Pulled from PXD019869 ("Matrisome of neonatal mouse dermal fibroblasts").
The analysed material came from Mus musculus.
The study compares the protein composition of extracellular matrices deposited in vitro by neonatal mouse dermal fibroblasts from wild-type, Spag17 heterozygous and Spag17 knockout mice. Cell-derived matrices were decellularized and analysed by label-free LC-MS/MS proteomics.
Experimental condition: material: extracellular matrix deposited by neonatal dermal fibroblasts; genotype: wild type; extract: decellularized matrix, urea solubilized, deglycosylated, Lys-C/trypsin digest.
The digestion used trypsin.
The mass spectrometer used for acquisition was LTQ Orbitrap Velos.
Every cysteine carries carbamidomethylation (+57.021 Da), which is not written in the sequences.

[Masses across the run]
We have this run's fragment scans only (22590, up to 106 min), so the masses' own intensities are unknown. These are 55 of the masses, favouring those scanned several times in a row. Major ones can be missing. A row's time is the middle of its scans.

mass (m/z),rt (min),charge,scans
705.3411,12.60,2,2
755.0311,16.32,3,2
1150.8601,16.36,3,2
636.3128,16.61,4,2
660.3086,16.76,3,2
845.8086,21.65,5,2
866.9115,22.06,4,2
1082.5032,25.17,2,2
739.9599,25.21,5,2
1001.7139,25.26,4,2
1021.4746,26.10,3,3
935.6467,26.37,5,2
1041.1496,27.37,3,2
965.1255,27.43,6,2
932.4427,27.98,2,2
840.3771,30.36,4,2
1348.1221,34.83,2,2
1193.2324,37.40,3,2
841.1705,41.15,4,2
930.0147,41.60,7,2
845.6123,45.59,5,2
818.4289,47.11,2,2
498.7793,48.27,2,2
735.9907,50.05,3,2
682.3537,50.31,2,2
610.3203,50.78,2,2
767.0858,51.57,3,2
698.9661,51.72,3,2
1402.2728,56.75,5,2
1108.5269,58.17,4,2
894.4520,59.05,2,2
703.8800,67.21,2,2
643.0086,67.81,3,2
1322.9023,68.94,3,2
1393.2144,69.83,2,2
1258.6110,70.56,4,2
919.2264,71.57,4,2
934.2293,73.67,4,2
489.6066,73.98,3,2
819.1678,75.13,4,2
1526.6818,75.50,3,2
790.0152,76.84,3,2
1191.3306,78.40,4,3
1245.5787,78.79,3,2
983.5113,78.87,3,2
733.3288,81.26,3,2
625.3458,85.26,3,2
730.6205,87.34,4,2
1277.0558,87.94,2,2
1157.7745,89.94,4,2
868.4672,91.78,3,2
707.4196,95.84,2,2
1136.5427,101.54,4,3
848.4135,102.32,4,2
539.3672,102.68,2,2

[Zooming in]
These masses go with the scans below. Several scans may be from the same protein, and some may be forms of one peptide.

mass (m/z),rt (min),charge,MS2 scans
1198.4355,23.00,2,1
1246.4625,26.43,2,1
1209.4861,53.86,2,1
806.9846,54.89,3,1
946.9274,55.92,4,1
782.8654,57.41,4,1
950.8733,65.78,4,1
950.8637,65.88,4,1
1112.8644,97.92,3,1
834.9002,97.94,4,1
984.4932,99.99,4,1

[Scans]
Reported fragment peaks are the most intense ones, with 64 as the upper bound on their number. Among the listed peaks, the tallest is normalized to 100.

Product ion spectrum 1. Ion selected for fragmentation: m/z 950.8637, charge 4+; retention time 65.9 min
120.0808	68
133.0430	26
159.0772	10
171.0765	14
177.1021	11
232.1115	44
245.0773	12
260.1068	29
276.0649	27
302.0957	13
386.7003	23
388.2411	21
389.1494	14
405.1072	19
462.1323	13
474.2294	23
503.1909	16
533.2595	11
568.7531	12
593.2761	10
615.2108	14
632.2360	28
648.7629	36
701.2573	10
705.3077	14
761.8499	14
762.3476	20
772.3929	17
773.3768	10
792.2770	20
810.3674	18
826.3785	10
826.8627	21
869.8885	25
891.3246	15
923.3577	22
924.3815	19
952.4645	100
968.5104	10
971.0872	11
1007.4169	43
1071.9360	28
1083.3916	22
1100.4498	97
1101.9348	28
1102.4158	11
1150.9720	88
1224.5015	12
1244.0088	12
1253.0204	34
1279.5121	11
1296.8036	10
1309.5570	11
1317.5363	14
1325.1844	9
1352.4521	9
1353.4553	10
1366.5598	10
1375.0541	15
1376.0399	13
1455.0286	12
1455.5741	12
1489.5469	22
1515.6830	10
Call: CVENECVCDEGFTGEDCSELICPNDCFDRGR via the M+1 peak
Match confidence: 0.99
Assignments:
| m/z | ion |
|---|---|
| 120.08 | F immonium |
| 133.04 | a1 |
| 159.08 | int TG |
| 232.11 | a2 |
| 245.08 | int DE |
| 260.11 | b2 |
| 276.06 | int CD |
| 388.24 | y3 |
| 389.15 | b3 |
| 405.11 | int CDE |
| 462.13 | int CDEG |
| 503.19 | b4 |
| 568.75 | y9++ |
| 615.21 | b5-NH3 |
| 632.24 | b5 |
| 648.76 | y10++ |
| 705.31 | y11++ |
| 761.85 | y12++ |
| 762.35 | y12++ 13C |
| 810.37 | y6 |
| 826.38 | y13++ |
| 869.89 | y14++ |
| 891.32 | b7 |
| 1007.42 | y16++ |
| 1071.94 | y17++ |
| 1100.45 | y18++ |
| 1150.97 | y19++ |
| 1224.50 | y20++ |
| 1244.01 | y21-H2O++ |
| 1253.02 | y21++ |
| 1279.51 | y10-NH3 |
| 1317.54 | y22++ |
| 1352.45 | b11 |
| 1353.46 | b11 13C |
| 1375.05 | y23++ |

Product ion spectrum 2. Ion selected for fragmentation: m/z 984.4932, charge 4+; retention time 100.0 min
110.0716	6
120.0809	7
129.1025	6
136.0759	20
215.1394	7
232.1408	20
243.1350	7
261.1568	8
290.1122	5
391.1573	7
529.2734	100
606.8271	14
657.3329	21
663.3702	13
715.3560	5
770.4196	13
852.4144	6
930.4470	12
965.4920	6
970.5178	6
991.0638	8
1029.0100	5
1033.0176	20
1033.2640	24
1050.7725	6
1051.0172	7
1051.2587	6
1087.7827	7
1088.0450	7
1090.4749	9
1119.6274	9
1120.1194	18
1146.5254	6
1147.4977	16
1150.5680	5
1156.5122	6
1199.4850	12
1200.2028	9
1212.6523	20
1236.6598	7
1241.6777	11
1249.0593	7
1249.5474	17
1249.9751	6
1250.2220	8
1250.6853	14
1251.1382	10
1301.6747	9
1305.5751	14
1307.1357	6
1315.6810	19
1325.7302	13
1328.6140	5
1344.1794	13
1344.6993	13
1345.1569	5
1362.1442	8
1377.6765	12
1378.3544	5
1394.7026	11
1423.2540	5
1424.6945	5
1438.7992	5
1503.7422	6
Call: ELLSRLEELELLVSSLREQCTMGTGCCLQPAEGR
Match confidence: 0.90
Assignments:
| m/z | ion |
|---|---|
| 215.14 | a2 |
| 232.14 | y2 |
| 243.14 | b2 |
| 529.27 | y5 |
| 606.83 | b10++ |
| 657.33 | y6 |
| 663.37 | b11++ |
| 770.42 | y7 |
| 930.45 | y8 |
| 970.52 | b8 |
| 991.06 | b17++ |
| 1090.47 | y9 |
| 1119.63 | b19++ |
| 1120.12 | b19++ 13C |
| 1147.50 | y10 |
| 1212.65 | b10 |
| 1249.06 | y22++ |
| 1305.58 | y12 |
| 1315.68 | b22++ |
| 1325.73 | b11 |
| 1344.18 | b23++ |
| 1362.14 | y24++ |
| 1394.70 | b24++ |
| 1438.80 | b12 |

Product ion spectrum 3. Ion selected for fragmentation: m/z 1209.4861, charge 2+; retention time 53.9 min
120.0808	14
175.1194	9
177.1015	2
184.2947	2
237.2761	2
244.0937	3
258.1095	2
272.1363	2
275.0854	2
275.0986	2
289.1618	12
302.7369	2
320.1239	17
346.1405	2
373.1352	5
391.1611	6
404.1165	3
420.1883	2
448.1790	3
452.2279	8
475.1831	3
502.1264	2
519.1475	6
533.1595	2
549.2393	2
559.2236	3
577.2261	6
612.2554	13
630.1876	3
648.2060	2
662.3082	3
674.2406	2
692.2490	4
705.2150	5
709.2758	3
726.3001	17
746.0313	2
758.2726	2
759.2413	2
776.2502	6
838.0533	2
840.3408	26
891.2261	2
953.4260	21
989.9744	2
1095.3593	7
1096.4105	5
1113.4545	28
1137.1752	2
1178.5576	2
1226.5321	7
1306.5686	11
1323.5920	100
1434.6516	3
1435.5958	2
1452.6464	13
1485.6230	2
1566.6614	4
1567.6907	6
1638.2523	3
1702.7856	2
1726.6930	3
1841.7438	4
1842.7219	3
Call: DGFAGEDCNEPLCLNNCYNR
Match confidence: 0.99
Assignments:
| m/z | ion |
|---|---|
| 120.08 | F immonium |
| 175.12 | y1 |
| 244.09 | int NE |
| 258.11 | int AGE |
| 272.14 | y2-NH3 |
| 289.16 | y2 |
| 320.12 | b3 |
| 373.14 | int AGED |
| 391.16 | b4 |
| 420.19 | a5 |
| 448.18 | b5 |
| 452.23 | y3 |
| 519.15 | int EDCN |
| 559.22 | b6-H2O |
| 577.23 | b6 |
| 612.26 | y4 |
| 662.31 | y10++ |
| 674.24 | b7-H2O |
| 692.25 | b7 |
| 709.28 | y5-NH3 |
| 726.30 | y5 |
| 840.34 | y6 |
| 953.43 | y7 |
| 1095.36 | b10 |
| 1096.41 | y8-NH3 |
| 1113.45 | y8 |
| 1226.53 | y9 |
| 1306.57 | y10-NH3 |
| 1323.59 | y10 |
| 1434.65 | y11-H2O |
| 1435.60 | y11-NH3 |
| 1452.65 | y11 |
| 1566.66 | y12 |
| 1726.69 | y13 |
| 1841.74 | y14 |

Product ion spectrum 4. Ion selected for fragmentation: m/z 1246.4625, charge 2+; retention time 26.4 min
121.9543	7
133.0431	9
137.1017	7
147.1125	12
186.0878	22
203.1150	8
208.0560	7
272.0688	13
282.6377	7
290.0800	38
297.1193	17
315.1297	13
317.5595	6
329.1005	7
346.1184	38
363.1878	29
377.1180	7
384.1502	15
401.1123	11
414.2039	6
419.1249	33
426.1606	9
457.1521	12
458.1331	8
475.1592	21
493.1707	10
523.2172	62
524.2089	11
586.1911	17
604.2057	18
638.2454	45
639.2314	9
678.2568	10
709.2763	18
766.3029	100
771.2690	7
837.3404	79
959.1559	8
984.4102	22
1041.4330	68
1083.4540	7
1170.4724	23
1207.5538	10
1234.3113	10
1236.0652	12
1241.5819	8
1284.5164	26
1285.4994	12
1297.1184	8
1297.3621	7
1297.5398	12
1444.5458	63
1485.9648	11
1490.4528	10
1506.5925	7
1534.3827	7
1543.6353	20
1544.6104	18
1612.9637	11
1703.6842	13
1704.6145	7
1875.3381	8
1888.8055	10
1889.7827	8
Call: GQCEEGQCVCNEGFAGADCSEK
Match confidence: 0.99
Assignments:
| m/z | ion |
|---|---|
| 133.04 | C(cam) immonium |
| 147.11 | y1 |
| 186.09 | b2 |
| 272.07 | int CE-H2O |
| 290.08 | int CE |
| 297.12 | int EGQ-H2O |
| 315.13 | int EGQ |
| 346.12 | b3 |
| 363.19 | y3 |
| 401.11 | int CEE-H2O |
| 419.12 | int CEE |
| 457.15 | b4-H2O |
| 458.13 | b4-NH3 |
| 475.16 | b4 |
| 523.22 | y4 |
| 586.19 | b5-H2O |
| 604.21 | b5 |
| 638.25 | y5 |
| 709.28 | y6 |
| 766.30 | y7 |
| 771.27 | b7-H2O |
| 837.34 | y8 |
| 984.41 | y9 |
| 1041.43 | y10 |
| 1170.47 | y11 |
| 1284.52 | y12 |
| 1444.55 | y13 |

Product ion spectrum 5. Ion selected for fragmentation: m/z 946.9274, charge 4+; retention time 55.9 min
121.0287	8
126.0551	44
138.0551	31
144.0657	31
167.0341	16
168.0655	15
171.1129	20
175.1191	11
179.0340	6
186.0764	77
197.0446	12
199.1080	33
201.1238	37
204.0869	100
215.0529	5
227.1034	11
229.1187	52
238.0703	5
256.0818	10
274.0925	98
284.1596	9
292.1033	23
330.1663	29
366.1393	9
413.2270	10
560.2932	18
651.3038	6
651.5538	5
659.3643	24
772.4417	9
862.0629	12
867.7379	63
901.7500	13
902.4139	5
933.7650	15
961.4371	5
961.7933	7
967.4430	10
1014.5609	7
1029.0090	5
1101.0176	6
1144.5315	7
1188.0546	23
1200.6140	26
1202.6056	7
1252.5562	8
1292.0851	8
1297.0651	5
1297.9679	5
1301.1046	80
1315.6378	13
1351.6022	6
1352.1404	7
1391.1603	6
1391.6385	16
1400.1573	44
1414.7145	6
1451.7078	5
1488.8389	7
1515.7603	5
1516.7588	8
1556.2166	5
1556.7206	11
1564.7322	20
Call: DLTPTPESSGSFQEHTVDGENQIVFTHR plus O-linked sugar of composition HexNAc1Hex1NeuAc1 (+656.228 Da), site not determined
Match confidence: 0.90
Assignments:
| m/z | ion |
|---|---|
| 138.06 | ox HexNAc fragment |
| 144.07 | ox HexNAc fragment |
| 168.07 | ox HexNAc-2H2O |
| 171.11 | int TP-CO |
| 175.12 | y1 |
| 186.08 | ox HexNAc-H2O |
| 199.11 | int TP |
| 201.12 | a2 |
| 204.09 | ox HexNAc |
| 227.10 | int PE |
| 229.12 | b2 |
| 274.09 | ox NeuAc-H2O |
| 292.10 | ox NeuAc |
| 330.17 | b3 |
| 366.14 | ox HexHexNAc |
| 413.23 | y3 |
| 560.29 | y4 |
| 659.36 | y5 |
| 772.44 | y6 |
| 867.74 | y23+++ |
| 933.77 | y25+++ |
| 967.44 | y26+++ |
| 1014.56 | y8 |
| 1029.01 | y17++ |
| 1101.02 | y19++ |
| 1144.53 | y20++ |
| 1188.05 | y21++ |
| 1200.61 | y10 |
| 1292.09 | y23-H2O++ |
| 1301.10 | y23++ |
| 1315.64 | y11 |
| 1391.16 | y25-H2O++ |
| 1391.64 | y25-NH3++ |
| 1400.16 | y25++ |
| 1414.71 | y12 |
| 1515.76 | y13 |
| 1516.76 | y13 13C |
| 1564.73 | Y0++ |

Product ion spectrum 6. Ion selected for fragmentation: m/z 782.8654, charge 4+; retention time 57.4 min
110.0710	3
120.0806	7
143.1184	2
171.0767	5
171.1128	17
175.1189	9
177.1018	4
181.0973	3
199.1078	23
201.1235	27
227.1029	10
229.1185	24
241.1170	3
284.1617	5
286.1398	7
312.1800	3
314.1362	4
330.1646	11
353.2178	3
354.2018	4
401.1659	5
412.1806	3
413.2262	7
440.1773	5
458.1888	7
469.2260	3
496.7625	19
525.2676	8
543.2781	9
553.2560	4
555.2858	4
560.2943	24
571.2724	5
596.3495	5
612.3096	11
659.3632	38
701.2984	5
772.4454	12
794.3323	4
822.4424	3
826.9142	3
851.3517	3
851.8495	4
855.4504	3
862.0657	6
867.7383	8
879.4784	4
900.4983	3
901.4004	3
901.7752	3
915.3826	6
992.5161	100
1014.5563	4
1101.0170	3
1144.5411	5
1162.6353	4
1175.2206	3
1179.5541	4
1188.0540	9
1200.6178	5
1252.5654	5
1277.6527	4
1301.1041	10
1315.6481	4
Call: DLTPTPESSGSFQEHTVDGENQIVFTHR
Match confidence: 0.99
Assignments:
| m/z | ion |
|---|---|
| 110.07 | H immonium |
| 120.08 | F immonium |
| 171.11 | int TP-CO |
| 175.12 | y1 |
| 181.10 | int TP-H2O |
| 199.11 | int TP |
| 201.12 | a2 |
| 227.10 | int PE |
| 229.12 | b2 |
| 312.18 | y2 |
| 314.14 | int PES |
| 330.16 | b3 |
| 401.17 | int PESS |
| 413.23 | y3 |
| 458.19 | int PESSG |
| 543.28 | y4-NH3 |
| 560.29 | y4 |
| 659.36 | y5 |
| 772.45 | y6 |
| 826.91 | y14++ |
| 867.74 | y23+++ |
| 900.50 | y7 |
| 1014.56 | y8 |
| 1101.02 | y19++ |
| 1144.54 | y20++ |
| 1179.55 | y21-NH3++ |
| 1188.05 | y21++ |
| 1200.62 | y10 |
| 1252.57 | y22++ |
| 1301.10 | y23++ |
| 1315.65 | y11 |

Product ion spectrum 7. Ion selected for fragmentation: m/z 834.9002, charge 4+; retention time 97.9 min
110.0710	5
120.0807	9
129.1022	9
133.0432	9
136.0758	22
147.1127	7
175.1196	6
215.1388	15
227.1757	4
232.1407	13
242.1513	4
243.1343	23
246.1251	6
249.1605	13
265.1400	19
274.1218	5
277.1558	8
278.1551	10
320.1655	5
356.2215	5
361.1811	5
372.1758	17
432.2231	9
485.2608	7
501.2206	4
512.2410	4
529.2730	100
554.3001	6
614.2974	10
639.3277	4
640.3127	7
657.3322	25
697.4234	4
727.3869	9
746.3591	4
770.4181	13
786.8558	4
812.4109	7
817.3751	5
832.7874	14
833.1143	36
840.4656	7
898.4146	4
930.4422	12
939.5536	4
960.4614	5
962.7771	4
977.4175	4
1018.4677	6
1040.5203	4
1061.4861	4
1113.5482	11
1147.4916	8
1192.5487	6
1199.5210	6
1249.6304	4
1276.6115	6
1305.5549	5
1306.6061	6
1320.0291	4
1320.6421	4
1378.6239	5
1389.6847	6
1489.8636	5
Compared with scan 2, the neutral mass is about 598.37 Da lighter. Shared peaks include scan 2's y2, y5, y6, y7, y8, y10 and y12.
Call: LEELELLVSSLREQCTMGTGCCLQPAEGR
Match confidence: 0.99
Assignments:
| m/z | ion |
|---|---|
| 133.04 | C(cam) immonium |
| 175.12 | y1 |
| 215.14 | a2 |
| 227.18 | int LL |
| 232.14 | y2 |
| 242.15 | int LQ |
| 243.13 | b2 |
| 246.13 | int CL-CO |
| 265.14 | y5++ |
| 274.12 | int CL |
| 320.17 | y6-H2O++ |
| 361.18 | y3 |
| 372.18 | b3 |
| 432.22 | y4 |
| 485.26 | b4 |
| 501.22 | int EELE |
| 512.24 | y5-NH3 |
| 529.27 | y5 |
| 614.30 | b5 |
| 639.33 | y6-H2O |
| 640.31 | y6-NH3 |
| 657.33 | y6 |
| 727.39 | b6 |
| 770.42 | y7 |
| 840.47 | b7 |
| 930.44 | y8 |
| 939.55 | b8 |
| 1147.49 | y10 |
| 1199.52 | y21++ |
| 1305.55 | y12 |

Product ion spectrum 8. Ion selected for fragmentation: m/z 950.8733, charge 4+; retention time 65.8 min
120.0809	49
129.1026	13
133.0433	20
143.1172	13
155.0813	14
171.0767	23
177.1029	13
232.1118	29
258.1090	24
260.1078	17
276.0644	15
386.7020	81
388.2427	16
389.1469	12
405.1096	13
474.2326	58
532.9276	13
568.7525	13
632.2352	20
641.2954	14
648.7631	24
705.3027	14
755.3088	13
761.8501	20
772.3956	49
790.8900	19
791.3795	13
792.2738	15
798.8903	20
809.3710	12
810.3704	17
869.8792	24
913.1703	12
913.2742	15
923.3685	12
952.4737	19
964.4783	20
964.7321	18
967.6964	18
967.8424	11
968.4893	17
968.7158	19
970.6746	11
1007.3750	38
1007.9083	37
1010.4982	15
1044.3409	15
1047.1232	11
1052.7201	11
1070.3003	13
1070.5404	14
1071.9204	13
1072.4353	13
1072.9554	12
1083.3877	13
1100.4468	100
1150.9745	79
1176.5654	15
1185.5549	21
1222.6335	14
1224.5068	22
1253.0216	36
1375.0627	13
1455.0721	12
Call: CVENECVCDEGFTGEDCSELICPNDCFDRGR via the M+1 peak
Match confidence: 0.99
Assignments:
| m/z | ion |
|---|---|
| 120.08 | F immonium |
| 133.04 | a1 |
| 232.11 | a2 |
| 260.11 | b2 |
| 276.06 | int CD |
| 388.24 | y3 |
| 389.15 | b3 |
| 405.11 | int CDE |
| 568.75 | y9++ |
| 632.24 | b5 |
| 648.76 | y10++ |
| 705.30 | y11++ |
| 761.85 | y12++ |
| 792.27 | b6 |
| 810.37 | y6 |
| 869.88 | y14++ |
| 1071.92 | y17++ |
| 1100.45 | y18++ |
| 1150.97 | y19++ |
| 1224.51 | y20++ |
| 1253.02 | y21++ |
| 1375.06 | y23++ |
| 1455.07 | y24++ |

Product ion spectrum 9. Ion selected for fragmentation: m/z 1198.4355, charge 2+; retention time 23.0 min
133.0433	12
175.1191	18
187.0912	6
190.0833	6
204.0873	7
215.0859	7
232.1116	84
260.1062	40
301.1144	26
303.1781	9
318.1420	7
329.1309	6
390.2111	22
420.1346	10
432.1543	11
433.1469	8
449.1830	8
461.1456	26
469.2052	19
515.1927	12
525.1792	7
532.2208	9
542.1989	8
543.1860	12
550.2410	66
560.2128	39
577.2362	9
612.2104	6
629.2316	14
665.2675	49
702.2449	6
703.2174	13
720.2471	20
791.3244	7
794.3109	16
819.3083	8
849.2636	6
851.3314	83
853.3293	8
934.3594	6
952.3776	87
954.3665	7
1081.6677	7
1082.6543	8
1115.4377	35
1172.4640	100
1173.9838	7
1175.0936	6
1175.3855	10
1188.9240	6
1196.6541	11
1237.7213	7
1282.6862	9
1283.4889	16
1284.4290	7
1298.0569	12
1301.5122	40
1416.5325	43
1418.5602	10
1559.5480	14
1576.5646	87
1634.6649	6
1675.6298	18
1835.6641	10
Call: CVN[+0.9840]GQCVCDEGYTGEDCSQR via the M+1 peak
Match confidence: 0.90
Assignments:
| m/z | ion |
|---|---|
| 133.04 | a1 |
| 175.12 | y1 |
| 232.11 | a2 |
| 260.11 | b2 |
| 301.11 | int N[+0.9840]GQ |
| 303.18 | y2 |
| 390.21 | y3 |
| 420.13 | int CVC |
| 432.15 | b4 |
| 461.15 | int N[+0.9840]GQC |
| 532.22 | a5 |
| 542.20 | b5-H2O |
| 543.19 | b5-NH3 |
| 550.24 | y4 |
| 560.21 | b5 |
| 665.27 | y5 |
| 703.22 | b6-NH3 |
| 720.25 | b6 |
| 794.31 | y6 |
| 819.31 | b7 |
| 851.33 | y7 |
| 952.38 | y8 |
| 1115.44 | y9 |
| 1172.46 | y10 |
| 1188.92 | precursor-H2O++ |
| 1283.49 | y11-H2O |
| 1301.51 | y11 |
| 1416.53 | y12 |
| 1559.55 | y13-NH3 |
| 1576.56 | y13 |
| 1675.63 | y14 |
| 1835.66 | y15 |

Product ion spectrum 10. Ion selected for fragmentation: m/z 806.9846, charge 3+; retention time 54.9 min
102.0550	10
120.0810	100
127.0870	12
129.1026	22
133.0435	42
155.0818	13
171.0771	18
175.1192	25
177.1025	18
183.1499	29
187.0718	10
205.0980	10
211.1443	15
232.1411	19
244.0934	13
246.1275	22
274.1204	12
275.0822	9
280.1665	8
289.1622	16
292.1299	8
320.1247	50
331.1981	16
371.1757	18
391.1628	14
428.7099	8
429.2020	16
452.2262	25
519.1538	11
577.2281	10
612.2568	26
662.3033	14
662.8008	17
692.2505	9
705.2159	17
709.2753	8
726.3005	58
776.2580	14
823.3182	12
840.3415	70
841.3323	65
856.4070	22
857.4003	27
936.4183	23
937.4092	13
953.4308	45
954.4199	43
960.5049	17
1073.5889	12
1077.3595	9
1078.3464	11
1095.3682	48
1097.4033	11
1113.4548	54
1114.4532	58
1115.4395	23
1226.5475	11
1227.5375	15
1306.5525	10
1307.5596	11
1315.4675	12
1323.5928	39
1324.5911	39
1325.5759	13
Call: DGFAGEDCNEPLCLNNCYNR via the M+1 peak
Match confidence: 0.55
Next best: DGFAGEDCNEPLCLN[+0.9840]NCYNR (prob. 0.15); DGFAGEDCN[+0.9840]EPLCLNNCYNR (prob. 0.10)
Assignments, taking the likeliest candidate:
| m/z | ion |
|---|---|
| 102.06 | E immonium |
| 120.08 | F immonium |
| 133.04 | C(cam) immonium |
| 175.12 | y1 |
| 177.10 | int GF-CO |
| 183.15 | int PL-CO |
| 187.07 | int GE |
| 205.10 | int GF |
| 211.14 | int PL |
| 244.09 | int NE |
| 246.13 | int LC-CO |
| 274.12 | int LC |
| 275.08 | int CN |
| 289.16 | y2 |
| 292.13 | a3 |
| 320.12 | b3 |
| 371.18 | int PLC |
| 391.16 | b4 |
| 452.23 | y3 |
| 519.15 | int EDCN |
| 577.23 | b6 |
| 612.26 | y4 |
| 662.30 | y10++ |
| 662.80 | y10++ 13C |
| 692.25 | b7 |
| 709.28 | y5-NH3 |
| 726.30 | y5 |
| 823.32 | y6-NH3 |
| 840.34 | y6 |
| 953.43 | y7 |
| 1077.36 | b10-H2O |
| 1078.35 | b10-NH3 |
| 1095.37 | b10 |
| 1113.45 | y8 |
| 1114.45 | y18-H2O++ |
| 1226.55 | y9 |
| 1306.55 | y10-NH3 |
| 1307.56 | y10-NH3 13C |
| 1323.59 | y10 |
| 1324.59 | y10 13C |

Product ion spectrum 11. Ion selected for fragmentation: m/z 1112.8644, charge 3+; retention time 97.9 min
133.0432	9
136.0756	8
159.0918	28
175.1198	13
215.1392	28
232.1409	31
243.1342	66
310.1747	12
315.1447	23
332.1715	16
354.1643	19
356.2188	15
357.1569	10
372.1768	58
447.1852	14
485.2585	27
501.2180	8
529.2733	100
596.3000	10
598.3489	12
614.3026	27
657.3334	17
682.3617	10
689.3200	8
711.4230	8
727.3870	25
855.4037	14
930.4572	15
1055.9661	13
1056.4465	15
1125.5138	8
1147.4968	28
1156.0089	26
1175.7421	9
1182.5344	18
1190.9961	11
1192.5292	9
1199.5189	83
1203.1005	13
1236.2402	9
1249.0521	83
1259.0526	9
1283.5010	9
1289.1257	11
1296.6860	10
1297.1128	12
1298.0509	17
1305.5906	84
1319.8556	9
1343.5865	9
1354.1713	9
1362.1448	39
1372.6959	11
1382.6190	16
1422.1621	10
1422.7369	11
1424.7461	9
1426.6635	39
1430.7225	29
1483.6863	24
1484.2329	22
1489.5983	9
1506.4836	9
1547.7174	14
Same neutral mass as scan 7, at another charge and at about the same time. Shared peaks include that scan's b6, y1, y2, y5, y6, y8, y10 and y21++.
Call: LEELELLVSSLREQCTMGTGCCLQPAEGR
Match confidence: 0.99
Assignments:
| m/z | ion |
|---|---|
| 133.04 | C(cam) immonium |
| 175.12 | y1 |
| 215.14 | a2 |
| 232.14 | y2 |
| 243.13 | b2 |
| 354.16 | b3-H2O |
| 356.22 | int LEL |
| 372.18 | b3 |
| 485.26 | b4 |
| 501.22 | int EELE |
| 529.27 | y5 |
| 596.30 | b5-H2O |
| 614.30 | b5 |
| 657.33 | y6 |
| 727.39 | b6 |
| 930.46 | y8 |
| 1147.50 | y10 |
| 1156.01 | y20++ |
| 1191.00 | y21-NH3++ |
| 1199.52 | y21++ |
| 1249.05 | y22++ |
| 1362.14 | y24++ |
| 1426.66 | y25++ |
| 1547.72 | y27++ |

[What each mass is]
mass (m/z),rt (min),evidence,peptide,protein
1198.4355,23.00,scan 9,CVN[+0.9840]GQCVCDEGYTGEDCSQR via the M+1 peak,Tnc
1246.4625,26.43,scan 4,GQCEEGQCVCNEGFAGADCSEK,Tnc
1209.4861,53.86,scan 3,DGFAGEDCNEPLCLNNCYNR,Tnc
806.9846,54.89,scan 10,DGFAGEDCNEPLCLNNCYNR via the M+1 peak (modification uncertain),Tnc
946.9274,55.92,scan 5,DLTPTPESSGSFQEHTVDGENQIVFTHR with O-linked sugar of composition HexNAc1Hex1NeuAc1 (+656.228 Da) (unlocalised),Tnc
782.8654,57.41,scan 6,DLTPTPESSGSFQEHTVDGENQIVFTHR,Tnc
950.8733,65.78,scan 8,CVENECVCDEGFTGEDCSELICPNDCFDRGR via the M+1 peak,Tnc
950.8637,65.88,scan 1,CVENECVCDEGFTGEDCSELICPNDCFDRGR via the M+1 peak,Tnc
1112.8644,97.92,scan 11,LEELELLVSSLREQCTMGTGCCLQPAEGR,Tnc
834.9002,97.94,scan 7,LEELELLVSSLREQCTMGTGCCLQPAEGR,Tnc
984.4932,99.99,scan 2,ELLSRLEELELLVSSLREQCTMGTGCCLQPAEGR,Tnc

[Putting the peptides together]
- Scans 1, 2, 3, 4, 5, 6, 7, 8, 9, 10 and 11: 7 peptides of Tenascin (Tnc, Q80YX1). These scans cover residues 76-103, 121-154, 272-291, 294-324, 354-375 and 418-437 of its 2110 residues.